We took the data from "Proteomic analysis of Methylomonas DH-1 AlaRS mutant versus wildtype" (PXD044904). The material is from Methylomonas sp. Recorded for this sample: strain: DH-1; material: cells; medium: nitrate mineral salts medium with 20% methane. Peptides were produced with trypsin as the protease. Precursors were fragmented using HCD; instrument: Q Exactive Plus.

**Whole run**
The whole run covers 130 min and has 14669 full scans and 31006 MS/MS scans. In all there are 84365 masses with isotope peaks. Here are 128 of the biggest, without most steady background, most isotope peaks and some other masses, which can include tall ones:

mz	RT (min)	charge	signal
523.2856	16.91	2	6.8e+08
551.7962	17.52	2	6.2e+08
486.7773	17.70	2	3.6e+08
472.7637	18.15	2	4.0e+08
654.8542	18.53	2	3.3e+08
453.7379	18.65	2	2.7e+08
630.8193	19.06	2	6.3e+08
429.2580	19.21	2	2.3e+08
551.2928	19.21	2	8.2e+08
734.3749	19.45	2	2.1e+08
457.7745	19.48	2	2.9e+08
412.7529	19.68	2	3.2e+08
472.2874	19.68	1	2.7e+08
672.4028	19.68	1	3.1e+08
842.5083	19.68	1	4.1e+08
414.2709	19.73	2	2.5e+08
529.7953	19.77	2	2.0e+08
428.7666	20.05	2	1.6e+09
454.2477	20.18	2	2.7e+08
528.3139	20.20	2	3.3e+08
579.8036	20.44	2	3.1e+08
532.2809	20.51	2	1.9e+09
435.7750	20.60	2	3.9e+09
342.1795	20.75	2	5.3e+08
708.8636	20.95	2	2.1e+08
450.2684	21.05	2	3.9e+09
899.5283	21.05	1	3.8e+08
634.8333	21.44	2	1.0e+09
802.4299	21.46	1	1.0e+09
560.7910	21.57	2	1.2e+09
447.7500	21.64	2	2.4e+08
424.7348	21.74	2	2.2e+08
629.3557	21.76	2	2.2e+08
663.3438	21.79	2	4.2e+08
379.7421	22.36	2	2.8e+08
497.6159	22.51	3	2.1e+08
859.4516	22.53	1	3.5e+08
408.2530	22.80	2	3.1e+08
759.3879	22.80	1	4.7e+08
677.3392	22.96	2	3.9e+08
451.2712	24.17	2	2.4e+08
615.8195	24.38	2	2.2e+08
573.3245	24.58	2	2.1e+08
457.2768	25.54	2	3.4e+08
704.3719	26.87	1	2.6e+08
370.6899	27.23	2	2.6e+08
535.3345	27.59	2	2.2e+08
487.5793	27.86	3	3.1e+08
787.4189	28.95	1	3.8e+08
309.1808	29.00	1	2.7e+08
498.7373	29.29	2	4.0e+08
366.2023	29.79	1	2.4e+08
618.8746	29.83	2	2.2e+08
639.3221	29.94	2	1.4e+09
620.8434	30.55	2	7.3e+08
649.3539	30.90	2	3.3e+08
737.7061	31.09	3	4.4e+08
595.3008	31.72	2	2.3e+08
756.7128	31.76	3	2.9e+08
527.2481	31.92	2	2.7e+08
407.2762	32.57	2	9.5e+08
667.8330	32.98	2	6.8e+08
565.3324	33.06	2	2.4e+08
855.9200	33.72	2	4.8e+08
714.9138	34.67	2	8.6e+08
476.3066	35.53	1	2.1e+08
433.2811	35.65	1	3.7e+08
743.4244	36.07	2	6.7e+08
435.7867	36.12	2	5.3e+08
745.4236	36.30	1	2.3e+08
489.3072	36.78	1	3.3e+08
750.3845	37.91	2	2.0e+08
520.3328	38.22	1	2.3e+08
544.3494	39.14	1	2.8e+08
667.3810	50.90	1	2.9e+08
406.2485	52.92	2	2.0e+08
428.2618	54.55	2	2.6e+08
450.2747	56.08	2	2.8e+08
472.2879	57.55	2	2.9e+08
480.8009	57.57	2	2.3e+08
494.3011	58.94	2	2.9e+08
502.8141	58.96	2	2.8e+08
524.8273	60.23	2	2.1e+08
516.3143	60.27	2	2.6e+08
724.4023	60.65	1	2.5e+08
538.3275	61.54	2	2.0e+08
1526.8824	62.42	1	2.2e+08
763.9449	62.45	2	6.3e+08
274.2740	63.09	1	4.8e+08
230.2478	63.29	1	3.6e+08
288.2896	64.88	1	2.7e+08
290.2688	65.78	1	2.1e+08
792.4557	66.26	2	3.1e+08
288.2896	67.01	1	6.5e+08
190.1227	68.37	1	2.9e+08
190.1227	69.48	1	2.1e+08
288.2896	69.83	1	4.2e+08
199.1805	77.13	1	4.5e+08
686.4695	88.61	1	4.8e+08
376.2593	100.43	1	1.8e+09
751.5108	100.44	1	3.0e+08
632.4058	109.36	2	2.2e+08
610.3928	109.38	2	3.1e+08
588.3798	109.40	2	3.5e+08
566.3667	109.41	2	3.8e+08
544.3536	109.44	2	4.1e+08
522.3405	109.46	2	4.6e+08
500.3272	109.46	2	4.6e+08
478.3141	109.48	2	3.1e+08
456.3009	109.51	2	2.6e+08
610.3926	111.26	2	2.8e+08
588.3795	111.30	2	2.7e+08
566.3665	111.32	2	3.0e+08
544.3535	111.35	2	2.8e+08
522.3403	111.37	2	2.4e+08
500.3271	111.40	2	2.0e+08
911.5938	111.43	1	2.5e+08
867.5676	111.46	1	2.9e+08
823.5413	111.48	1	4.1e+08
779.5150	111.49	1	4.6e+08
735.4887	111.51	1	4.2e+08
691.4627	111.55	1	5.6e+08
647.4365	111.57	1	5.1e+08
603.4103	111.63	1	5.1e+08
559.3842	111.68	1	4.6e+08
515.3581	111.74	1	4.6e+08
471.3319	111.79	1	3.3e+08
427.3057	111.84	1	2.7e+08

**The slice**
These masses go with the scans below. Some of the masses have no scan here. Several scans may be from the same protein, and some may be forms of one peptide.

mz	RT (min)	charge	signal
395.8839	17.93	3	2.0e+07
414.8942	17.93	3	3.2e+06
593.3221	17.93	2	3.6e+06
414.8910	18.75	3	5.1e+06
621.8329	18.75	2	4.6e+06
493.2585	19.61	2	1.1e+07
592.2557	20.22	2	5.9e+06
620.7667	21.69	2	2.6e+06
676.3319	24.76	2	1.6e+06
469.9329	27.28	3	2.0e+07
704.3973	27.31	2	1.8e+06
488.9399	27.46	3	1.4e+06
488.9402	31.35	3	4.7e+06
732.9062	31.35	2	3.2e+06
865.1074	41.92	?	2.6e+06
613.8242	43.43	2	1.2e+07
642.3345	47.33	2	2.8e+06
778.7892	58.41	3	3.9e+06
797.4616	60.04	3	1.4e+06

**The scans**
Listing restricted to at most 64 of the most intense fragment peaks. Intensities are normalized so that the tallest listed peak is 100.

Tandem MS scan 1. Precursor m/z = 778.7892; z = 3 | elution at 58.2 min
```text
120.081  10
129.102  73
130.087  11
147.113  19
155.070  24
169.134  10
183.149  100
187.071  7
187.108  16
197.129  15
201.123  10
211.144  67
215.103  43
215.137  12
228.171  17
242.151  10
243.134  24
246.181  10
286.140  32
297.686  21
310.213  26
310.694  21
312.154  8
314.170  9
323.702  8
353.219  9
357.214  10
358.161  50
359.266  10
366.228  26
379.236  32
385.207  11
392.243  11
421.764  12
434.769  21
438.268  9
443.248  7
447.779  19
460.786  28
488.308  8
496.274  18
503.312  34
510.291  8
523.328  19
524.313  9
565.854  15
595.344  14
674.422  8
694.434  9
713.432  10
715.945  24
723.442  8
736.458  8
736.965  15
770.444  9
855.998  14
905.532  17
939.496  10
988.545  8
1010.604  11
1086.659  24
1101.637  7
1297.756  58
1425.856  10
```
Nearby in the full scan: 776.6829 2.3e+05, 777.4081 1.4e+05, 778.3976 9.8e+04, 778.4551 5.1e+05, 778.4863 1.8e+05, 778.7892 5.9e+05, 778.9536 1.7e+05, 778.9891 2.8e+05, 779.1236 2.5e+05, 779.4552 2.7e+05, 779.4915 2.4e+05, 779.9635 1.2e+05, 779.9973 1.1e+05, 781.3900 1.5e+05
Candidates:
#1 VDVPIVGEVKPVLQQMLELVK via the M+1 peak (confidence 0.99)
From: Acetolactate synthase (A1356_10905, A0AA91DD40, Methylomonas koyamae)
Marked peaks:
```text
120.081  10 unassigned
129.102  73 y1-H2O
130.087  11 y1-NH3
147.113  19 y1
155.070  24 unassigned
169.134  10 unassigned
183.149  100 unassigned
187.071  7 unassigned
187.108  16 a2
197.129  15 unassigned
201.123  10 unassigned
211.144  67 unassigned
215.103  43 b2
215.137  12 unassigned
228.171  17 y2-H2O
242.151  10 unassigned
243.134  24 unassigned
246.181  10 y2
286.140  32 int VGE
297.686  21 unassigned
310.213  26 int VPI
310.694  21 unassigned
312.154  8 int DVP
314.170  9 b3
323.702  8 unassigned
353.219  9 unassigned
357.214  10 int EVK
358.161  50 unassigned
359.266  10 y3
366.228  26 unassigned
379.236  32 unassigned
385.207  11 int VGEV
392.243  11 unassigned
421.764  12 unassigned
434.769  21 unassigned
438.268  9 unassigned
443.248  7 unassigned
447.779  19 unassigned
460.786  28 unassigned
488.308  8 y4
496.274  18 int PIVGE
503.312  34 unassigned
510.291  8 b10-NH3 2+
523.328  19 unassigned
524.313  9 b5
565.854  15 unassigned
595.344  14 int PIVGEV
674.422  8 unassigned
694.434  9 unassigned
713.432  10 y12 2+
715.945  24 unassigned
723.442  8 unassigned
736.458  8 unassigned
736.965  15 unassigned
770.444  9 unassigned
855.998  14 y15 2+
905.532  17 y16 2+
939.496  10 unassigned
988.545  8 y8
1010.604  11 y18 2+
1086.659  24 unassigned
1101.637  7 y9
1297.756  58 y11
1425.856  10 y12
```

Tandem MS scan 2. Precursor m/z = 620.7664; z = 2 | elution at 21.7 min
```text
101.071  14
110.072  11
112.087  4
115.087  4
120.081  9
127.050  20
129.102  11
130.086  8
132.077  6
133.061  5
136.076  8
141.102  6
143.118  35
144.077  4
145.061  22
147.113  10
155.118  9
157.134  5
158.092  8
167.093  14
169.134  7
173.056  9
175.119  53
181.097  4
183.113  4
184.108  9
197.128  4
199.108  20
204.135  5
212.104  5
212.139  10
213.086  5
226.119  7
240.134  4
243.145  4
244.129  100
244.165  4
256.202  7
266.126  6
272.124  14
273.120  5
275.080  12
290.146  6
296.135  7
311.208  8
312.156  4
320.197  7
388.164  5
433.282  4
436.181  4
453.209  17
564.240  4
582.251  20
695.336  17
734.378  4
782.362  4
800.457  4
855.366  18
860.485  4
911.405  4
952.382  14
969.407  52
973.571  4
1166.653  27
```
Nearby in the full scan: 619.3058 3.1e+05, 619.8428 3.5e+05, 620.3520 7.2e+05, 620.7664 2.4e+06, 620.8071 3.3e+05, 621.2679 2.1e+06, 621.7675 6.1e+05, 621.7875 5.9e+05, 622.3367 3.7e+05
Candidates:
#1 [Carbamidomethyl]-DVNC[Carbamidomethyl]LEYDR (confidence 0.85)
#2 something unlisted (confidence 0.15)
From: Acetolactate synthase (A1356_10905, A0AA91DD40, Methylomonas koyamae)
Marked peaks:
```text
101.071  14 unassigned
110.072  11 unassigned
112.087  4 immonium R-NH3
115.087  4 unassigned
120.081  9 unassigned
127.050  20 unassigned
129.102  11 unassigned
130.086  8 unassigned
132.077  6 unassigned
133.061  5 unassigned
136.076  8 immonium Y
141.102  6 unassigned
143.118  35 unassigned
144.077  4 unassigned
145.061  22 a1
147.113  10 unassigned
155.118  9 unassigned
157.134  5 unassigned
158.092  8 y1-NH3
167.093  14 unassigned
169.134  7 unassigned
173.056  9 b1
175.119  53 y1
181.097  4 unassigned
183.113  4 unassigned
184.108  9 unassigned
197.128  4 unassigned
199.108  20 unassigned
204.135  5 unassigned
212.104  5 unassigned
212.139  10 unassigned
213.086  5 unassigned
226.119  7 unassigned
240.134  4 unassigned
243.145  4 unassigned
244.129  100 a2
244.165  4 unassigned
256.202  7 unassigned
266.126  6 unassigned
272.124  14 b2
273.120  5 y2-NH3
275.080  12 int NC[Carbamidomethyl]
290.146  6 y2
296.135  7 unassigned
311.208  8 unassigned
312.156  4 unassigned
320.197  7 unassigned
388.164  5 int NC[Carbamidomethyl]L
433.282  4 unassigned
436.181  4 y3-NH3
453.209  17 y3
564.240  4 y4-H2O
582.251  20 y4
695.336  17 y5
734.378  4 unassigned
782.362  4 unassigned
800.457  4 unassigned
855.366  18 y6
860.485  4 unassigned
911.405  4 unassigned
952.382  14 y7-NH3
969.407  52 y7
973.571  4 unassigned
1166.653  27 unassigned
```

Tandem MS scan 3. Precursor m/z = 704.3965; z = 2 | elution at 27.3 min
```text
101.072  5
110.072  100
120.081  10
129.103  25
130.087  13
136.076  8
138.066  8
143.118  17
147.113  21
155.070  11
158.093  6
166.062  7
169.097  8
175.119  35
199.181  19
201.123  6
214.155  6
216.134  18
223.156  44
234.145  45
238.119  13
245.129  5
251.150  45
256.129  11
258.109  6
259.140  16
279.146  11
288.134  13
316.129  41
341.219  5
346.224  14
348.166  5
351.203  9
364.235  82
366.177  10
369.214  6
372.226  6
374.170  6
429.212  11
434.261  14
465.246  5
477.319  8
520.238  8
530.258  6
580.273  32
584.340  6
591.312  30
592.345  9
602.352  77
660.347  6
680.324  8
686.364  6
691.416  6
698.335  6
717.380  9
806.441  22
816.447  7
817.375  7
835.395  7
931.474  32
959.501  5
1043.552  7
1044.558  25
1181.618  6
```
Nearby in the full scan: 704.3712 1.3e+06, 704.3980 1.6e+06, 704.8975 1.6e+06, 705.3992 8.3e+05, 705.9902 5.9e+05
Candidates:
#1 IIHIDVDPASISK (confidence 0.99)
From: Acetolactate synthase (A1356_10905, A0AA91DD40, Methylomonas koyamae)
Marked peaks:
```text
101.072  5 unassigned
110.072  100 immonium H
120.081  10 unassigned
129.103  25 y1-H2O
130.087  13 y1-NH3
136.076  8 unassigned
138.066  8 unassigned
143.118  17 unassigned
147.113  21 y1
155.070  11 unassigned
158.093  6 unassigned
166.062  7 unassigned
169.097  8 int PA
175.119  35 unassigned
199.181  19 a2
201.123  6 int SI
214.155  6 unassigned
216.134  18 y2-H2O
223.156  44 int IH-CO
234.145  45 y2
238.119  13 int PAS-H2O
245.129  5 unassigned
251.150  45 int IH
256.129  11 int PAS
258.109  6 unassigned
259.140  16 unassigned
279.146  11 unassigned
288.134  13 unassigned
316.129  41 unassigned
341.219  5 unassigned
346.224  14 b3-H2O
348.166  5 unassigned
351.203  9 unassigned
364.235  82 b3
366.177  10 int HID
369.214  6 int PASI
372.226  6 unassigned
374.170  6 unassigned
429.212  11 unassigned
434.261  14 y4
465.246  5 int HIDV
477.319  8 b4
520.238  8 unassigned
530.258  6 unassigned
580.273  32 unassigned
584.340  6 y6-H2O
591.312  30 y11 2+
592.345  9 b5
602.352  77 y6
660.347  6 unassigned
680.324  8 unassigned
686.364  6 unassigned
691.416  6 b6
698.335  6 unassigned
717.380  9 y7
806.441  22 b7
816.447  7 y8
817.375  7 unassigned
835.395  7 unassigned
931.474  32 y9
959.501  5 unassigned
1043.552  7 b10-H2O
1044.558  25 y10
1181.618  6 y11
```

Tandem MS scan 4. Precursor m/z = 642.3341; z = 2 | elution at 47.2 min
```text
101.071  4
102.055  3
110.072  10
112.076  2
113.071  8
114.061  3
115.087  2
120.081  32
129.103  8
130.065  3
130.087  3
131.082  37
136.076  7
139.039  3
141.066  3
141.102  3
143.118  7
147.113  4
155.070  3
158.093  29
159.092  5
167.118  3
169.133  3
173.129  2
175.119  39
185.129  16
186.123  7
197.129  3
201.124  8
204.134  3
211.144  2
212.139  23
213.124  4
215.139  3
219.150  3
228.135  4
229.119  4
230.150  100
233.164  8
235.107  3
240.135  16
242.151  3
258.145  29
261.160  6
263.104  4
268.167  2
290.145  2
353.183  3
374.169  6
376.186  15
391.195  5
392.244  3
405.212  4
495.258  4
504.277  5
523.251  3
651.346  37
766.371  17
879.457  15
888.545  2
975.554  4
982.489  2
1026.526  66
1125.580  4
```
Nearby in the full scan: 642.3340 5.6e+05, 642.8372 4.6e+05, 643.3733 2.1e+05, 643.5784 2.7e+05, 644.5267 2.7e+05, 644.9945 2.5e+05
Candidates:
#1 [Carbamidomethyl]-TVFLDFITDR (confidence 0.70)
#2 something unlisted (confidence 0.30)
From: Acetolactate synthase (A1356_10905, A0AA91DD40, Methylomonas koyamae), if the peptide is right
Marked peaks:
```text
101.071  4 unassigned
102.055  3 unassigned
110.072  10 unassigned
112.076  2 unassigned
113.071  8 unassigned
114.061  3 unassigned
115.087  2 unassigned
120.081  32 immonium F
129.103  8 unassigned
130.065  3 unassigned
130.087  3 unassigned
131.082  37 a1
136.076  7 unassigned
139.039  3 unassigned
141.066  3 unassigned
141.102  3 unassigned
143.118  7 unassigned
147.113  4 unassigned
155.070  3 unassigned
158.093  29 y1-NH3
159.092  5 unassigned
167.118  3 unassigned
169.133  3 unassigned
173.129  2 unassigned
175.119  39 y1
185.129  16 unassigned
186.123  7 unassigned
197.129  3 int IT-H2O
201.124  8 int LD-CO
204.134  3 unassigned
211.144  2 unassigned
212.139  23 unassigned
213.124  4 unassigned
215.139  3 int IT
219.150  3 unassigned
228.135  4 unassigned
229.119  4 int LD
230.150  100 a2
233.164  8 int FL-CO
235.107  3 int DF-CO
240.135  16 b2-H2O
242.151  3 unassigned
258.145  29 b2
261.160  6 int FL
263.104  4 int DF
268.167  2 unassigned
290.145  2 y2
353.183  3 unassigned
374.169  6 y3-NH3
376.186  15 int FLD
391.195  5 y3
392.244  3 unassigned
405.212  4 b3
495.258  4 unassigned
504.277  5 y4
523.251  3 int FLDF
651.346  37 y5
766.371  17 y6
879.457  15 y7
888.545  2 unassigned
975.554  4 unassigned
982.489  2 unassigned
1026.526  66 y8
1125.580  4 unassigned
```

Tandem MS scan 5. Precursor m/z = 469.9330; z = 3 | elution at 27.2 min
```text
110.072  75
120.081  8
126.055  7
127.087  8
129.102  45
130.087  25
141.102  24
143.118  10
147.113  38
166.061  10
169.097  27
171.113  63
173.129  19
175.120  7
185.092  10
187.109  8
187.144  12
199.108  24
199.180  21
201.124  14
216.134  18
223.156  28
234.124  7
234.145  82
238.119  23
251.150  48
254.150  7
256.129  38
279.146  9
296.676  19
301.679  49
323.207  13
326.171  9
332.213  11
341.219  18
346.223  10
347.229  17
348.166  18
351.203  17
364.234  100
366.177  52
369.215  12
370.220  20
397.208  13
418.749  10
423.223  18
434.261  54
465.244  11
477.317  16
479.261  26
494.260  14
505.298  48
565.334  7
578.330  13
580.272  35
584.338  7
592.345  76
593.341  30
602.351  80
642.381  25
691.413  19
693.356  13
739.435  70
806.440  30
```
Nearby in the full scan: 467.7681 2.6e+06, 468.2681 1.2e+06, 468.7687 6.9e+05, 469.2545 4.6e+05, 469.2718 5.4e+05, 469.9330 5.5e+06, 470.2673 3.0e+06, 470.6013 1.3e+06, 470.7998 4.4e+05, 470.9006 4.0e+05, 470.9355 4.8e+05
Same neutral mass as scan 3, in a different charge state and at about the same time. The peaks in common include that scan's b4, b5, b6, b7, y1, y2, y4 and y6.
Candidates:
#1 IIHIDVDPASISK (confidence 0.95)
From: Acetolactate synthase (A1356_10905, A0AA91DD40, Methylomonas koyamae)
Marked peaks:
```text
110.072  75 immonium H
120.081  8 unassigned
126.055  7 unassigned
127.087  8 unassigned
129.102  45 y1-H2O
130.087  25 y1-NH3
141.102  24 int PA-CO
143.118  10 unassigned
147.113  38 y1
166.061  10 unassigned
169.097  27 int PA
171.113  63 unassigned
173.129  19 int SI-CO
175.120  7 unassigned
185.092  10 unassigned
187.109  8 unassigned
187.144  12 unassigned
199.108  24 unassigned
199.180  21 a2
201.124  14 int SI
216.134  18 y2-H2O
223.156  28 int IH-CO
234.124  7 unassigned
234.145  82 y2
238.119  23 int PAS-H2O
251.150  48 int IH
254.150  7 unassigned
256.129  38 int PAS
279.146  9 unassigned
296.676  19 b5 2+
301.679  49 y6 2+
323.207  13 unassigned
326.171  9 unassigned
332.213  11 unassigned
341.219  18 unassigned
346.223  10 b3-H2O
347.229  17 y3
348.166  18 unassigned
351.203  17 unassigned
364.234  100 b3
366.177  52 int HID
369.215  12 int PASI
370.220  20 unassigned
397.208  13 unassigned
418.749  10 unassigned
423.223  18 unassigned
434.261  54 y4
465.244  11 int HIDV
477.317  16 b4
479.261  26 int IHID
494.260  14 unassigned
505.298  48 y5
565.334  7 unassigned
578.330  13 unassigned
580.272  35 unassigned
584.338  7 y6-H2O
592.345  76 b5
593.341  30 unassigned
602.351  80 y6
642.381  25 unassigned
691.413  19 b6
693.356  13 unassigned
739.435  70 unassigned
806.440  30 b7
```

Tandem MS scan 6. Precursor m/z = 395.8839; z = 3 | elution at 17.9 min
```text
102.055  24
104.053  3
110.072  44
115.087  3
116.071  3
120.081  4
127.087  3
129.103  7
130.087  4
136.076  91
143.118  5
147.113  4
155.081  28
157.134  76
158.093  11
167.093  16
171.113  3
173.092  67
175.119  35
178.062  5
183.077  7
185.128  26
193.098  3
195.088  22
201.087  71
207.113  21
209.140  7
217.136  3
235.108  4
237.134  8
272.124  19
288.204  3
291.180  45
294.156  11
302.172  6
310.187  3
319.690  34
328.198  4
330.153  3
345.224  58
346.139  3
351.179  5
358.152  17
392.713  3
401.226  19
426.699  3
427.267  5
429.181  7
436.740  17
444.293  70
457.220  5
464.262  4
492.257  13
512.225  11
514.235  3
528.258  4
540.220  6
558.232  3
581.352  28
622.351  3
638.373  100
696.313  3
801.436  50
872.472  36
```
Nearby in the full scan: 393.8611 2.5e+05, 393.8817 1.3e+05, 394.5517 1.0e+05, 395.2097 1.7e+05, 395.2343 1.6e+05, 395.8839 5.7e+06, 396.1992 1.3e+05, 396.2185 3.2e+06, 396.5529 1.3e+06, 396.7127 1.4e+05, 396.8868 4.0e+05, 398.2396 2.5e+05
Candidates:
#1 LAEAYGHVGIR (confidence 0.99)
From: Acetolactate synthase (A1356_10905, A0AA91DD40, Methylomonas koyamae)
Marked peaks:
```text
102.055  24 immonium E
104.053  3 unassigned
110.072  44 immonium H
115.087  3 unassigned
116.071  3 unassigned
120.081  4 unassigned
127.087  3 unassigned
129.103  7 unassigned
130.087  4 unassigned
136.076  91 immonium Y
143.118  5 int GI-CO
147.113  4 unassigned
155.081  28 unassigned
157.134  76 a2
158.093  11 y1-NH3
167.093  16 int GH-CO
171.113  3 int GI
173.092  67 int AE-CO
175.119  35 y1
178.062  5 unassigned
183.077  7 int AE-H2O
185.128  26 b2
193.098  3 unassigned
195.088  22 int GH
201.087  71 int AE
207.113  21 int AY-CO
209.140  7 int HV-CO
217.136  3 unassigned
235.108  4 int AY
237.134  8 int HV
272.124  19 int AEA
288.204  3 y2
291.180  45 y5 2+
294.156  11 int GHV
302.172  6 unassigned
310.187  3 unassigned
319.690  34 y6 2+
328.198  4 y3-NH3
330.153  3 unassigned
345.224  58 y3
346.139  3 unassigned
351.179  5 int GHVG
358.152  17 int YGH
392.713  3 y7-NH3 2+
401.226  19 y7 2+
426.699  3 unassigned
427.267  5 y4-NH3
429.181  7 unassigned
436.740  17 y8 2+
444.293  70 y4
457.220  5 int YGHV
464.262  4 unassigned
492.257  13 y9-H2O 2+
512.225  11 unassigned
514.235  3 unassigned
528.258  4 unassigned
540.220  6 unassigned
558.232  3 unassigned
581.352  28 y5
622.351  3 unassigned
638.373  100 y6
696.313  3 unassigned
801.436  50 y7
872.472  36 y8
```

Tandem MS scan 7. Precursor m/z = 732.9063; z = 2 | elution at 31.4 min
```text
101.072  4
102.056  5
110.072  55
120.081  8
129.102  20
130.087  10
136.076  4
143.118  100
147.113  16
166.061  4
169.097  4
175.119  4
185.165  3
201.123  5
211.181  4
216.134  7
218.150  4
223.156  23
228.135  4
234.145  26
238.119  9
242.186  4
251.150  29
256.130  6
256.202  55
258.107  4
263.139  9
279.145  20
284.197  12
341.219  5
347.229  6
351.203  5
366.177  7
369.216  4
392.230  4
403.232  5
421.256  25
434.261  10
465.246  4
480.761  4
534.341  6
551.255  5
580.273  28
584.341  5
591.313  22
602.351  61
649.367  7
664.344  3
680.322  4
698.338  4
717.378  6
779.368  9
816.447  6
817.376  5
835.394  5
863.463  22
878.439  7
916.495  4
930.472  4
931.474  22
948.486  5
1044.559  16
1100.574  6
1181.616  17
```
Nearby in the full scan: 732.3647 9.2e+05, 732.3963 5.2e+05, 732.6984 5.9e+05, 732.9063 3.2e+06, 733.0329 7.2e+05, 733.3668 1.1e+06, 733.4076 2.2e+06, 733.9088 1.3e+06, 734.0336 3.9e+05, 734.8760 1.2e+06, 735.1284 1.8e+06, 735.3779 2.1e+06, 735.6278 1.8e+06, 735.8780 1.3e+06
Against scan 3, this peptide measures about 57.02 Da heavier. Shared peaks include that scan's y4, y6, y7, y8, y9, y10, y11 and y11 2+. Moved by the same mass: that scan's b3 to 421.256, b4 to 534.341, b5 to 649.367, b7 to 863.463.
Candidates:
#1 [Carbamidomethyl]-IIHIDVDPASISK (confidence 0.70)
#2 something unlisted (confidence 0.30)
From: Acetolactate synthase (A1356_10905, A0AA91DD40, Methylomonas koyamae), if the peptide is right
Marked peaks:
```text
101.072  4 unassigned
102.056  5 unassigned
110.072  55 immonium H
120.081  8 unassigned
129.102  20 y1-H2O
130.087  10 y1-NH3
136.076  4 unassigned
143.118  100 a1
147.113  16 y1
166.061  4 unassigned
169.097  4 int PA
175.119  4 unassigned
185.165  3 unassigned
201.123  5 int SI
211.181  4 unassigned
216.134  7 y2-H2O
218.150  4 unassigned
223.156  23 int IH-CO
228.135  4 unassigned
234.145  26 y2
238.119  9 int PAS-H2O
242.186  4 unassigned
251.150  29 int IH
256.130  6 int PAS
256.202  55 a2
258.107  4 unassigned
263.139  9 unassigned
279.145  20 unassigned
284.197  12 b2
341.219  5 unassigned
347.229  6 y3
351.203  5 unassigned
366.177  7 int HID
369.216  4 int PASI
392.230  4 unassigned
403.232  5 unassigned
421.256  25 b3
434.261  10 y4
465.246  4 int HIDV
480.761  4 b8 2+
534.341  6 b4
551.255  5 unassigned
580.273  28 unassigned
584.341  5 y6-H2O
591.313  22 y11 2+
602.351  61 y6
649.367  7 b5
664.344  3 unassigned
680.322  4 unassigned
698.338  4 unassigned
717.378  6 y7
779.368  9 unassigned
816.447  6 y8
817.376  5 unassigned
835.394  5 unassigned
863.463  22 b7
878.439  7 unassigned
916.495  4 unassigned
930.472  4 unassigned
931.474  22 y9
948.486  5 unassigned
1044.559  16 y10
1100.574  6 b10-H2O
1181.616  17 y11
```

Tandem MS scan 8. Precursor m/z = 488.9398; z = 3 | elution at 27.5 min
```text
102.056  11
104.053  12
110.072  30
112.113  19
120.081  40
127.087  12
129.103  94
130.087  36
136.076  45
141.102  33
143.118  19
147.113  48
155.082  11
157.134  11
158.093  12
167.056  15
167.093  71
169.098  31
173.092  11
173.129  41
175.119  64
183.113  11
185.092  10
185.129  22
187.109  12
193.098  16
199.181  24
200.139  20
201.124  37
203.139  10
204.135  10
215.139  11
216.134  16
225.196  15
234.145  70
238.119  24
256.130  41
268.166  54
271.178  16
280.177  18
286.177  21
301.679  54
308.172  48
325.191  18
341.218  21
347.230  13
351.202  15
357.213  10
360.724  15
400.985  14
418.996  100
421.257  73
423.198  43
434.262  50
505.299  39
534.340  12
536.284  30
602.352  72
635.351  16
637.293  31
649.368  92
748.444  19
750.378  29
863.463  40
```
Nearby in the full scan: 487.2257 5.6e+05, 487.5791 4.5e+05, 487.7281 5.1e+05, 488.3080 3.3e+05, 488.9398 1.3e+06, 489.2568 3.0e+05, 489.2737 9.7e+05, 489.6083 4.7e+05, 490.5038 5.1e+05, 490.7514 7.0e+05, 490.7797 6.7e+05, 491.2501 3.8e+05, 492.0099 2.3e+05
Candidates:
#1 [Carbamidomethyl]-IIHIDVDPASISK (confidence 0.45)
#2 IIH[Carbamidomethyl]IDVDPASISK (confidence 0.25)
#3 something unlisted (confidence 0.30)
Localization is not certain.
From: Acetolactate synthase (A1356_10905, A0AA91DD40, Methylomonas koyamae), if the peptide is right
Marked peaks (top candidate):
```text
102.056  11 unassigned
104.053  12 unassigned
110.072  30 immonium H
112.113  19 unassigned
120.081  40 unassigned
127.087  12 unassigned
129.103  94 y1-H2O
130.087  36 y1-NH3
136.076  45 unassigned
141.102  33 unassigned
143.118  19 a1
147.113  48 y1
155.082  11 unassigned
157.134  11 unassigned
158.093  12 unassigned
167.056  15 unassigned
167.093  71 unassigned
169.098  31 unassigned
173.092  11 unassigned
173.129  41 unassigned
175.119  64 unassigned
183.113  11 unassigned
185.092  10 unassigned
185.129  22 unassigned
187.109  12 unassigned
193.098  16 unassigned
199.181  24 unassigned
200.139  20 unassigned
201.124  37 unassigned
203.139  10 unassigned
204.135  10 unassigned
215.139  11 unassigned
216.134  16 y2-H2O
225.196  15 unassigned
234.145  70 y2
238.119  24 int PAS-H2O
256.130  41 int PAS
268.166  54 unassigned
271.178  16 unassigned
280.177  18 unassigned
286.177  21 unassigned
301.679  54 y6 2+
308.172  48 unassigned
325.191  18 b5 2+
341.218  21 unassigned
347.230  13 y3
351.202  15 unassigned
357.213  10 unassigned
360.724  15 unassigned
400.985  14 unassigned
418.996  100 unassigned
421.257  73 b3
423.198  43 unassigned
434.262  50 y4
505.299  39 y5
534.340  12 b4
536.284  30 unassigned
602.352  72 y6
635.351  16 unassigned
637.293  31 unassigned
649.368  92 b5
748.444  19 unassigned
750.378  29 unassigned
863.463  40 b7
```

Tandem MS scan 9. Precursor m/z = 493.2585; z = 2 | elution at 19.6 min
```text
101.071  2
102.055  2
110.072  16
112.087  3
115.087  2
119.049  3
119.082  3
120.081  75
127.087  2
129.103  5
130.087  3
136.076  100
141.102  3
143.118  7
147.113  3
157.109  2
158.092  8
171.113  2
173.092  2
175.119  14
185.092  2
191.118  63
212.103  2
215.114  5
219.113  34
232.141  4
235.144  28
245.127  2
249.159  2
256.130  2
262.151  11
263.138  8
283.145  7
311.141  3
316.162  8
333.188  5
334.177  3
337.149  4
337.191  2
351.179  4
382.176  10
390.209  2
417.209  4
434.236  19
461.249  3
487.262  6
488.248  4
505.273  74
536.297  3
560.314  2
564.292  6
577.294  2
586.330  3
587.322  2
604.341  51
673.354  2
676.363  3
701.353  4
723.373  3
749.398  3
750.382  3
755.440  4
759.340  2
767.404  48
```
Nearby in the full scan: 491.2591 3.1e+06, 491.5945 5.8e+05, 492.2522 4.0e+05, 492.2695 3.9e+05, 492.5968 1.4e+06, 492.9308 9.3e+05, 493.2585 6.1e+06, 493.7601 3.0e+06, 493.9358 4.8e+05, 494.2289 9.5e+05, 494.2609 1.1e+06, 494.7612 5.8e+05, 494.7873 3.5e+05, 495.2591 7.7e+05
Candidates:
#1 AFYVATTGR (confidence 0.99)
From: Acetolactate synthase (A1356_10905, A0AA91DD40, Methylomonas koyamae)
Marked peaks:
```text
101.071  2 unassigned
102.055  2 unassigned
110.072  16 unassigned
112.087  3 immonium R-NH3
115.087  2 unassigned
119.049  3 unassigned
119.082  3 unassigned
120.081  75 immonium F
127.087  2 unassigned
129.103  5 unassigned
130.087  3 unassigned
136.076  100 immonium Y
141.102  3 unassigned
143.118  7 int VA-CO
147.113  3 unassigned
157.109  2 y1-H2O
158.092  8 y1-NH3
171.113  2 int VA
173.092  2 int AT
175.119  14 y1
185.092  2 unassigned
191.118  63 a2
212.103  2 unassigned
215.114  5 y2-NH3
219.113  34 b2
232.141  4 y2
235.144  28 int YV-CO
245.127  2 unassigned
249.159  2 unassigned
256.130  2 unassigned
262.151  11 unassigned
263.138  8 int YV
283.145  7 int FY-CO
311.141  3 int FY
316.162  8 y3-NH3
333.188  5 y3
334.177  3 int YVA
337.149  4 unassigned
337.191  2 unassigned
351.179  4 unassigned
382.176  10 b3
390.209  2 unassigned
417.209  4 y4-NH3
434.236  19 y4
461.249  3 unassigned
487.262  6 y5-H2O
488.248  4 y5-NH3
505.273  74 y5
536.297  3 unassigned
560.314  2 unassigned
564.292  6 unassigned
577.294  2 unassigned
586.330  3 y6-H2O
587.322  2 unassigned
604.341  51 y6
673.354  2 unassigned
676.363  3 unassigned
701.353  4 unassigned
723.373  3 unassigned
749.398  3 y7-H2O
750.382  3 y7-NH3
755.440  4 unassigned
759.340  2 unassigned
767.404  48 y7
```

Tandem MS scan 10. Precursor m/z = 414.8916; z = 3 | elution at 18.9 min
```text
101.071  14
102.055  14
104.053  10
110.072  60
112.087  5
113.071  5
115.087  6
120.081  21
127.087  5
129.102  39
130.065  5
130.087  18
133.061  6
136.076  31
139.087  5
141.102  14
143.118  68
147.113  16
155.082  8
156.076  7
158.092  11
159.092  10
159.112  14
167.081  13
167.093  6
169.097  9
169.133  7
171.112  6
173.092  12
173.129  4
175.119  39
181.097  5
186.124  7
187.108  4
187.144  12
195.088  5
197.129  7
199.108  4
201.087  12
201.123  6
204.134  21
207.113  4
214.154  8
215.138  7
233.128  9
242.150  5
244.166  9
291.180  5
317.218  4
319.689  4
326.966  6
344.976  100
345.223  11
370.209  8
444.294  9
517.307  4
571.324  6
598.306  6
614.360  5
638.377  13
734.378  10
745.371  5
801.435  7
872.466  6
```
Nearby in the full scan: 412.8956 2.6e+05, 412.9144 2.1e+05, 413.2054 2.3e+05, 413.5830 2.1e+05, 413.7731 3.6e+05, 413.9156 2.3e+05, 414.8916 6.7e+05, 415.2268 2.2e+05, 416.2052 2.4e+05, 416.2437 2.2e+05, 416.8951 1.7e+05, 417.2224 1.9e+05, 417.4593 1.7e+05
Compared with scan 6, the neutral mass is about 57.02 Da heavier. The peaks in common include that scan's y1, y3, y4, y5 2+, y6, y6 2+, y7 and y8. Moved by the same mass: that scan's b2 to 242.150.
Candidates:
#1 [Carbamidomethyl]-LAEAYGHVGIR (confidence 0.85)
#2 something unlisted (confidence 0.15)
From: Acetolactate synthase (A1356_10905, A0AA91DD40, Methylomonas koyamae)
Marked peaks:
```text
101.071  14 unassigned
102.055  14 immonium E
104.053  10 unassigned
110.072  60 immonium H
112.087  5 immonium R-NH3
113.071  5 unassigned
115.087  6 unassigned
120.081  21 unassigned
127.087  5 unassigned
129.102  39 unassigned
130.065  5 unassigned
130.087  18 unassigned
133.061  6 unassigned
136.076  31 immonium Y
139.087  5 unassigned
141.102  14 unassigned
143.118  68 a1
147.113  16 unassigned
155.082  8 unassigned
156.076  7 unassigned
158.092  11 y1-NH3
159.092  10 unassigned
159.112  14 unassigned
167.081  13 unassigned
167.093  6 unassigned
169.097  9 unassigned
169.133  7 unassigned
171.112  6 b1
173.092  12 unassigned
173.129  4 unassigned
175.119  39 y1
181.097  5 unassigned
186.124  7 unassigned
187.108  4 unassigned
187.144  12 unassigned
195.088  5 unassigned
197.129  7 unassigned
199.108  4 unassigned
201.087  12 unassigned
201.123  6 unassigned
204.134  21 unassigned
207.113  4 unassigned
214.154  8 a2
215.138  7 unassigned
233.128  9 unassigned
242.150  5 b2
244.166  9 unassigned
291.180  5 y5 2+
317.218  4 unassigned
319.689  4 y6 2+
326.966  6 unassigned
344.976  100 unassigned
345.223  11 y3
370.209  8 unassigned
444.294  9 y4
517.307  4 unassigned
571.324  6 unassigned
598.306  6 unassigned
614.360  5 unassigned
638.377  13 y6
734.378  10 unassigned
745.371  5 unassigned
801.435  7 y7
872.466  6 y8
```

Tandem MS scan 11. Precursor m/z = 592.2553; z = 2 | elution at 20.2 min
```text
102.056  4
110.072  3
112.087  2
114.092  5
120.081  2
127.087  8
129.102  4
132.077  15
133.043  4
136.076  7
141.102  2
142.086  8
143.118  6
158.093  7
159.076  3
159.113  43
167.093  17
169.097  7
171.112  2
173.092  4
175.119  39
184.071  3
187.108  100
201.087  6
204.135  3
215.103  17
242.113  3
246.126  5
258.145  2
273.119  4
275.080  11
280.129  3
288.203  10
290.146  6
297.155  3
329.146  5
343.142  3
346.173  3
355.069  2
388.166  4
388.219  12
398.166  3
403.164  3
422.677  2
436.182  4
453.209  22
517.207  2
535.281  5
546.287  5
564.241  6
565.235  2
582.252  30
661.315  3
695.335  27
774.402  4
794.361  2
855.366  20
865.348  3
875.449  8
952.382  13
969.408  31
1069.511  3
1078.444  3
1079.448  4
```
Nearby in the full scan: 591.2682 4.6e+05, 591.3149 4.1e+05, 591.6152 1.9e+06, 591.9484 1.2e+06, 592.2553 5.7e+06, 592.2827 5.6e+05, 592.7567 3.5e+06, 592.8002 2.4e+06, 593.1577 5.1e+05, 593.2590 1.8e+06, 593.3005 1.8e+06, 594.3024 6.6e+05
Relative to scan 2, the neutral mass is about 57.02 Da lighter. The peaks in common include scan 2's y1, y2, y3, y4, y5, y6 and y7. Moved by the same mass: that scan's b2 to 215.103.
Candidates:
#1 DVNC[Carbamidomethyl]LEYDR (confidence 0.99)
From: Acetolactate synthase (A1356_10905, A0AA91DD40, Methylomonas koyamae)
Marked peaks:
```text
102.056  4 immonium E
110.072  3 unassigned
112.087  2 immonium R-NH3
114.092  5 unassigned
120.081  2 unassigned
127.087  8 unassigned
129.102  4 unassigned
132.077  15 unassigned
133.043  4 immonium C(cam)
136.076  7 immonium Y
141.102  2 unassigned
142.086  8 unassigned
143.118  6 unassigned
158.093  7 y1-NH3
159.076  3 unassigned
159.113  43 unassigned
167.093  17 unassigned
169.097  7 unassigned
171.112  2 unassigned
173.092  4 unassigned
175.119  39 y1
184.071  3 unassigned
187.108  100 a2
201.087  6 unassigned
204.135  3 unassigned
215.103  17 b2
242.113  3 unassigned
246.126  5 unassigned
258.145  2 unassigned
273.119  4 y2-NH3
275.080  11 int NC[Carbamidomethyl]
280.129  3 unassigned
288.203  10 unassigned
290.146  6 y2
297.155  3 unassigned
329.146  5 b3
343.142  3 unassigned
346.173  3 unassigned
355.069  2 unassigned
388.166  4 int NC[Carbamidomethyl]L
388.219  12 unassigned
398.166  3 unassigned
403.164  3 int C[Carbamidomethyl]LE
422.677  2 unassigned
436.182  4 y3-NH3
453.209  22 y3
517.207  2 int NC[Carbamidomethyl]LE
535.281  5 unassigned
546.287  5 unassigned
564.241  6 y4-H2O
565.235  2 unassigned
582.252  30 y4
661.315  3 unassigned
695.335  27 y5
774.402  4 unassigned
794.361  2 unassigned
855.366  20 y6
865.348  3 unassigned
875.449  8 unassigned
952.382  13 y7-NH3
969.408  31 y7
1069.511  3 unassigned
1078.444  3 unassigned
1079.448  4 unassigned
```

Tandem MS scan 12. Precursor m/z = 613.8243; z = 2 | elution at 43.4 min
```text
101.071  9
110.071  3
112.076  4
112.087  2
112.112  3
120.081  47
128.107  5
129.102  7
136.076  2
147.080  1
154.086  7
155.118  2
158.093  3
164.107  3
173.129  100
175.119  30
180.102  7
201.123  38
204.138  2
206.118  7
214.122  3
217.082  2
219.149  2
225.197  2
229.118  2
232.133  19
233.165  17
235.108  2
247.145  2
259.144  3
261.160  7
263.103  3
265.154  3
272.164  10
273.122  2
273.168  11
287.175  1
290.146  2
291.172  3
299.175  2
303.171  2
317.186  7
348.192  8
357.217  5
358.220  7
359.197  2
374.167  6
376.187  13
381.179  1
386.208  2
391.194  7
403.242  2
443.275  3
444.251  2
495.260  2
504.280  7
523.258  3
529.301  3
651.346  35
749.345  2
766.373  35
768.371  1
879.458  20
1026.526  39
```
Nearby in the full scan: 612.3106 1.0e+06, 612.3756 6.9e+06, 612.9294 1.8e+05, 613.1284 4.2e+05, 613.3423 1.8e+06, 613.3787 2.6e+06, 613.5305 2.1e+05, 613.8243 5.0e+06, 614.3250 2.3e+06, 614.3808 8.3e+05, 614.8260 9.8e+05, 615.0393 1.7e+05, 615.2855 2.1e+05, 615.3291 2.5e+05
Candidates:
#1 TVFLDFITDR (confidence 0.99)
From: Acetolactate synthase (A1356_10905, A0AA91DD40, Methylomonas koyamae)
Marked peaks:
```text
101.071  9 unassigned
110.071  3 unassigned
112.076  4 unassigned
112.087  2 immonium R-NH3
112.112  3 unassigned
120.081  47 immonium F
128.107  5 unassigned
129.102  7 unassigned
136.076  2 unassigned
147.080  1 unassigned
154.086  7 unassigned
155.118  2 unassigned
158.093  3 y1-NH3
164.107  3 unassigned
173.129  100 a2
175.119  30 y1
180.102  7 unassigned
201.123  38 b2
204.138  2 unassigned
206.118  7 unassigned
214.122  3 unassigned
217.082  2 int TD
219.149  2 int VF-CO
225.197  2 unassigned
229.118  2 int LD
232.133  19 unassigned
233.165  17 int FL-CO
235.108  2 int DF-CO
247.145  2 int VF
259.144  3 unassigned
261.160  7 int FL
263.103  3 int DF
265.154  3 unassigned
272.164  10 unassigned
273.122  2 y2-NH3
273.168  11 unassigned
287.175  1 unassigned
290.146  2 y2
291.172  3 unassigned
299.175  2 unassigned
303.171  2 unassigned
317.186  7 unassigned
348.192  8 b3
357.217  5 unassigned
358.220  7 unassigned
359.197  2 unassigned
374.167  6 y3-NH3
376.187  13 int FLD
381.179  1 unassigned
386.208  2 unassigned
391.194  7 y3
403.242  2 unassigned
443.275  3 unassigned
444.251  2 unassigned
495.260  2 unassigned
504.280  7 y4
523.258  3 int FLDF
529.301  3 unassigned
651.346  35 y5
749.345  2 y6-NH3
766.373  35 y6
768.371  1 unassigned
879.458  20 y7
1026.526  39 y8
```

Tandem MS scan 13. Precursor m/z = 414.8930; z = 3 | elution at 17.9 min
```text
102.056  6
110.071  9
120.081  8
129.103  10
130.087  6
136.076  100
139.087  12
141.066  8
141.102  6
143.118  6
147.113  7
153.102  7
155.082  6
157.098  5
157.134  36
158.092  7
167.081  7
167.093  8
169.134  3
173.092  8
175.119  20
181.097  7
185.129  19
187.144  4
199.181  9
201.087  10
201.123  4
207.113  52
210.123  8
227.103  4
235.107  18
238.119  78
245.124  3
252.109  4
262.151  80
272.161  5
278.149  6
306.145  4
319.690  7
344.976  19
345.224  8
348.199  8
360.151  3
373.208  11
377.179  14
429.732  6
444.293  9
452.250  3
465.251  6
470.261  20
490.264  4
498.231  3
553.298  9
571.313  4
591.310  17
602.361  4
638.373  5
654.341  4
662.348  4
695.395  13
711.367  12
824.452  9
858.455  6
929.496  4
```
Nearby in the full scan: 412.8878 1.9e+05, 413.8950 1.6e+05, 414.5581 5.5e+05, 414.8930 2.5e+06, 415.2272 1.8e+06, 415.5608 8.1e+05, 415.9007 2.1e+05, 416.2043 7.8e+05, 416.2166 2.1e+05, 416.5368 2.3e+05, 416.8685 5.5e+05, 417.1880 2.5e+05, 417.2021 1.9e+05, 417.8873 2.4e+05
The same precursor as scan 10. A modification may sit on another residue here, which would move the fragments between the two sites. The peaks in common include scan 10's y1, y3 and y4.
Candidates:
#1 LAEAYGH[Carbamidomethyl]VGIR (confidence 0.90)
From: Acetolactate synthase (A1356_10905, A0AA91DD40, Methylomonas koyamae)
Marked peaks:
```text
102.056  6 immonium E
110.071  9 immonium H
120.081  8 unassigned
129.103  10 unassigned
130.087  6 unassigned
136.076  100 immonium Y
139.087  12 unassigned
141.066  8 unassigned
141.102  6 unassigned
143.118  6 unassigned
147.113  7 unassigned
153.102  7 unassigned
155.082  6 unassigned
157.098  5 unassigned
157.134  36 a2
158.092  7 y1-NH3
167.081  7 unassigned
167.093  8 unassigned
169.134  3 unassigned
173.092  8 unassigned
175.119  20 y1
181.097  7 unassigned
185.129  19 b2
187.144  4 unassigned
199.181  9 unassigned
201.087  10 unassigned
201.123  4 unassigned
207.113  52 unassigned
210.123  8 unassigned
227.103  4 unassigned
235.107  18 unassigned
238.119  78 unassigned
245.124  3 unassigned
252.109  4 unassigned
262.151  80 unassigned
272.161  5 unassigned
278.149  6 unassigned
306.145  4 unassigned
319.690  7 y5 2+
344.976  19 unassigned
345.224  8 y3
348.199  8 y6 2+
360.151  3 unassigned
373.208  11 unassigned
377.179  14 unassigned
429.732  6 y7 2+
444.293  9 y4
452.250  3 unassigned
465.251  6 y8 2+
470.261  20 unassigned
490.264  4 unassigned
498.231  3 unassigned
553.298  9 unassigned
571.313  4 unassigned
591.310  17 unassigned
602.361  4 unassigned
638.373  5 y5
654.341  4 unassigned
662.348  4 unassigned
695.395  13 y6
711.367  12 unassigned
824.452  9 unassigned
858.455  6 y7
929.496  4 y8
```

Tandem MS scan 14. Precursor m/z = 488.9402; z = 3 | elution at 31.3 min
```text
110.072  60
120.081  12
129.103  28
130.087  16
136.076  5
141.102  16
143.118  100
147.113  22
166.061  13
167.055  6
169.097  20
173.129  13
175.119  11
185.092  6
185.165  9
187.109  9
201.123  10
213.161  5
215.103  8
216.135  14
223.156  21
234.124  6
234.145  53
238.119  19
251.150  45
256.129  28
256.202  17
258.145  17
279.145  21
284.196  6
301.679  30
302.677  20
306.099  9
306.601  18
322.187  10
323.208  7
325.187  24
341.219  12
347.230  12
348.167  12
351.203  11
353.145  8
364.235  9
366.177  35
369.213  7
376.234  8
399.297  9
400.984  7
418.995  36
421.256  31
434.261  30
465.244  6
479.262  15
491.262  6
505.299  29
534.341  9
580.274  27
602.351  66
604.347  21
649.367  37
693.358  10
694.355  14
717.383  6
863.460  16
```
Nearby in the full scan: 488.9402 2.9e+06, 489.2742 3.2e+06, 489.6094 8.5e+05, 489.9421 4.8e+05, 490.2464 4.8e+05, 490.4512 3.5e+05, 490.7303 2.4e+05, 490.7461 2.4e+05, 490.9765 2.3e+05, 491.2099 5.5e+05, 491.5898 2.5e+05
Compared with scan 3, the neutral mass is about 57.02 Da heavier. Shared peaks include scan 3's y1, y2, y4, y6 and y7. Shifted by that mass: scan 3's b3 to 421.256, b4 to 534.341, b5 to 649.367, b7 to 863.460.
Candidates:
#1 [Carbamidomethyl]-IIHIDVDPASISK (confidence 0.65)
#2 something unlisted (confidence 0.35)
From: Acetolactate synthase (A1356_10905, A0AA91DD40, Methylomonas koyamae), if the peptide is right
Marked peaks:
```text
110.072  60 immonium H
120.081  12 unassigned
129.103  28 y1-H2O
130.087  16 y1-NH3
136.076  5 unassigned
141.102  16 int PA-CO
143.118  100 a1
147.113  22 y1
166.061  13 unassigned
167.055  6 unassigned
169.097  20 int PA
173.129  13 int SI-CO
175.119  11 unassigned
185.092  6 unassigned
185.165  9 unassigned
187.109  9 int DV-CO
201.123  10 int SI
213.161  5 unassigned
215.103  8 int DV
216.135  14 y2-H2O
223.156  21 int IH-CO
234.124  6 unassigned
234.145  53 y2
238.119  19 int PAS-H2O
251.150  45 int IH
256.129  28 int PAS
256.202  17 a2
258.145  17 unassigned
279.145  21 unassigned
284.196  6 b2
301.679  30 y6 2+
302.677  20 unassigned
306.099  9 unassigned
306.601  18 unassigned
322.187  10 unassigned
323.208  7 unassigned
325.187  24 b5 2+
341.219  12 unassigned
347.230  12 y3
348.167  12 unassigned
351.203  11 unassigned
353.145  8 unassigned
364.235  9 int IHI
366.177  35 int HID
369.213  7 int PASI
376.234  8 unassigned
399.297  9 unassigned
400.984  7 unassigned
418.995  36 unassigned
421.256  31 b3
434.261  30 y4
465.244  6 int HIDV
479.262  15 int IHID
491.262  6 unassigned
505.299  29 y5
534.341  9 b4
580.274  27 unassigned
602.351  66 y6
604.347  21 unassigned
649.367  37 b5
693.358  10 unassigned
694.355  14 unassigned
717.383  6 y7
863.460  16 b7
```

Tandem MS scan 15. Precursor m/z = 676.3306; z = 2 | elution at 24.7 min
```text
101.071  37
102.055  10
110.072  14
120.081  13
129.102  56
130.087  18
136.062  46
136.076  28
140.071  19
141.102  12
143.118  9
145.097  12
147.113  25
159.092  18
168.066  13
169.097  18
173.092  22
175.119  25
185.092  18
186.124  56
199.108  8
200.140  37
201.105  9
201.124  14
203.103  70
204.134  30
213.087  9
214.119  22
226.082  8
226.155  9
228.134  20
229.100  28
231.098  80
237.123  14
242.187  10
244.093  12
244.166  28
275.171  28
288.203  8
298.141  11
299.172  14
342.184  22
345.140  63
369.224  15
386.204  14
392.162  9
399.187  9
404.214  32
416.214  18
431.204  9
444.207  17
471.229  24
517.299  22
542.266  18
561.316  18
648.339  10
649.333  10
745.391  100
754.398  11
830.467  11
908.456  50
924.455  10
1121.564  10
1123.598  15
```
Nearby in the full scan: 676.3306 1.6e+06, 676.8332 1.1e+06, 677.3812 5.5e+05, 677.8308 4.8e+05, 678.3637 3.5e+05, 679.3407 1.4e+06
Candidates:
#1 TENVYPMIEAGK (confidence 0.99)
From: Acetolactate synthase (A1356_10905, A0AA91DD40, Methylomonas koyamae)
Marked peaks:
```text
101.071  37 unassigned
102.055  10 immonium E
110.072  14 unassigned
120.081  13 unassigned
129.102  56 y1-H2O
130.087  18 y1-NH3
136.062  46 unassigned
136.076  28 immonium Y
140.071  19 unassigned
141.102  12 unassigned
143.118  9 unassigned
145.097  12 unassigned
147.113  25 y1
159.092  18 unassigned
168.066  13 unassigned
169.097  18 unassigned
173.092  22 unassigned
175.119  25 unassigned
185.092  18 unassigned
186.124  56 y2-H2O
199.108  8 unassigned
200.140  37 unassigned
201.105  9 int PM-CO
201.124  14 unassigned
203.103  70 a2
204.134  30 y2
213.087  9 b2-H2O
214.119  22 int NV
226.082  8 int EN-H2O
226.155  9 unassigned
228.134  20 unassigned
229.100  28 int PM
231.098  80 b2
237.123  14 unassigned
242.187  10 unassigned
244.093  12 int EN
244.166  28 unassigned
275.171  28 y3
288.203  8 unassigned
298.141  11 unassigned
299.172  14 unassigned
342.184  22 int PMI
345.140  63 b3
369.224  15 unassigned
386.204  14 y4-H2O
392.162  9 int YPM
399.187  9 unassigned
404.214  32 y4
416.214  18 a4
431.204  9 unassigned
444.207  17 b4
471.229  24 int PMIE
517.299  22 y5
542.266  18 int PMIEA
561.316  18 unassigned
648.339  10 y6
649.333  10 unassigned
745.391  100 y7
754.398  11 unassigned
830.467  11 unassigned
908.456  50 y8
924.455  10 unassigned
1121.564  10 y10
1123.598  15 unassigned
```

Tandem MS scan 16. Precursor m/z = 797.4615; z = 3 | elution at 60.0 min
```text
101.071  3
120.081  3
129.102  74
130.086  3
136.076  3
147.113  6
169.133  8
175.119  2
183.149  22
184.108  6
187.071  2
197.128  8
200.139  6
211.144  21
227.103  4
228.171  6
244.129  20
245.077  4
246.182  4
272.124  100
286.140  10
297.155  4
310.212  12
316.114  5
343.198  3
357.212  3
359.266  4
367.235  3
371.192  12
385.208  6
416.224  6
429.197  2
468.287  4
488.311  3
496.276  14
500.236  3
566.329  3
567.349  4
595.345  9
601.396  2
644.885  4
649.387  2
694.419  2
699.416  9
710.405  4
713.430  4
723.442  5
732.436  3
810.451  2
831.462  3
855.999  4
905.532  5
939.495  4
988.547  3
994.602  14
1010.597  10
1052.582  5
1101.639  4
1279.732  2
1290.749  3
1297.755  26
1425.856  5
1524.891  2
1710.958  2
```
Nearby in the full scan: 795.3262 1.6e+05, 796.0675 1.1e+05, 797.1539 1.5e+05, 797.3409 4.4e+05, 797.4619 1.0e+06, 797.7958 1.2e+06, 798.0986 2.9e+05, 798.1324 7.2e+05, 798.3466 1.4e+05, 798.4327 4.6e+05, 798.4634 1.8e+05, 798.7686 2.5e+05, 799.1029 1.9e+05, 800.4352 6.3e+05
Candidates:
#1 [Carbamidomethyl]-VDVPIVGEVKPVLQQMLELVK (confidence 0.70)
#2 something unlisted (confidence 0.30)
From: Acetolactate synthase (A1356_10905, A0AA91DD40, Methylomonas koyamae), if the peptide is right
Marked peaks:
```text
101.071  3 immonium Q
120.081  3 unassigned
129.102  74 a1
130.086  3 y1-NH3
136.076  3 unassigned
147.113  6 y1
169.133  8 int VP-CO
175.119  2 unassigned
183.149  22 int PI-CO
184.108  6 unassigned
187.071  2 int GE
197.128  8 int VP
200.139  6 unassigned
211.144  21 int PI
227.103  4 unassigned
228.171  6 y2-H2O
244.129  20 a2
245.077  4 unassigned
246.182  4 y2
272.124  100 b2
286.140  10 int VGE
297.155  4 unassigned
310.212  12 int VPI
316.114  5 unassigned
343.198  3 a3
357.212  3 int EVK
359.266  4 y3
367.235  3 int PIVG
371.192  12 b3
385.208  6 int VGEV
416.224  6 unassigned
429.197  2 unassigned
468.287  4 unassigned
488.311  3 y4
496.276  14 int PIVGE
500.236  3 unassigned
566.329  3 int PVLQQ
567.349  4 unassigned
595.345  9 int PIVGEV
601.396  2 y5
644.885  4 unassigned
649.387  2 y11 2+
694.419  2 unassigned
699.416  9 unassigned
710.405  4 unassigned
713.430  4 y12 2+
723.442  5 unassigned
732.436  3 y6
810.451  2 unassigned
831.462  3 unassigned
855.999  4 y15 2+
905.532  5 y16 2+
939.495  4 unassigned
988.547  3 y8
994.602  14 unassigned
1010.597  10 y18 2+
1052.582  5 unassigned
1101.639  4 y9
1279.732  2 y11-H2O
1290.749  3 unassigned
1297.755  26 y11
1425.856  5 y12
1524.891  2 unassigned
1710.958  2 y15
```

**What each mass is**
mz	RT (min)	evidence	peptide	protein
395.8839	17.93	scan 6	LAEAYGHVGIR	Acetolactate synthase (A0AA91DD40)
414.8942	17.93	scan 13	LAEAYGH[Carbamidomethyl]VGIR	Acetolactate synthase (A0AA91DD40)
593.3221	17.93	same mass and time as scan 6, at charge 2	LAEAYGHVGIR	Acetolactate synthase (A0AA91DD40)
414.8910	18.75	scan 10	[Carbamidomethyl]-LAEAYGHVGIR	Acetolactate synthase (A0AA91DD40)
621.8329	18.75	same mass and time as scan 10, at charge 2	[Carbamidomethyl]-LAEAYGHVGIR	Acetolactate synthase (A0AA91DD40)
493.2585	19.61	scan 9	AFYVATTGR	Acetolactate synthase (A0AA91DD40)
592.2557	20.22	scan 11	DVNC[Carbamidomethyl]LEYDR	Acetolactate synthase (A0AA91DD40)
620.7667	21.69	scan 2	[Carbamidomethyl]-DVNC[Carbamidomethyl]LEYDR	Acetolactate synthase (A0AA91DD40)
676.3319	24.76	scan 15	TENVYPMIEAGK	Acetolactate synthase (A0AA91DD40)
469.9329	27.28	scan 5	IIHIDVDPASISK	Acetolactate synthase (A0AA91DD40)
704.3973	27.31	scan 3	IIHIDVDPASISK	Acetolactate synthase (A0AA91DD40)
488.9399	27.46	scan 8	[Carbamidomethyl]-IIHIDVDPASISK (only a guess)	Acetolactate synthase (A0AA91DD40), if the peptide is right
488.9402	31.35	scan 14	[Carbamidomethyl]-IIHIDVDPASISK (uncertain)	Acetolactate synthase (A0AA91DD40), if the peptide is right
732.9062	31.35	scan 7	[Carbamidomethyl]-IIHIDVDPASISK (uncertain)	Acetolactate synthase (A0AA91DD40), if the peptide is right
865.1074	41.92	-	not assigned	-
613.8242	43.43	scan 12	TVFLDFITDR	Acetolactate synthase (A0AA91DD40)
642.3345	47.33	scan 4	[Carbamidomethyl]-TVFLDFITDR (uncertain)	Acetolactate synthase (A0AA91DD40), if the peptide is right
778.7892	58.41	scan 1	VDVPIVGEVKPVLQQMLELVK via the M+1 peak	Acetolactate synthase (A0AA91DD40)
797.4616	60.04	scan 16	[Carbamidomethyl]-VDVPIVGEVKPVLQQMLELVK (uncertain)	Acetolactate synthase (A0AA91DD40), if the peptide is right

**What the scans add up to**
- Scans 1, 2, 3, 5, 6, 9, 10, 11, 12, 13 and 15: 7 peptides of Acetolactate synthase (A1356_10905, A0AA91DD40, Methylomonas koyamae). These scans cover residues 144-152, 299-311, 315-335, 358-366, 506-516 and 537-558 of its 578 residues. Scans 4, 7, 8, 14 and 16 may belong here too.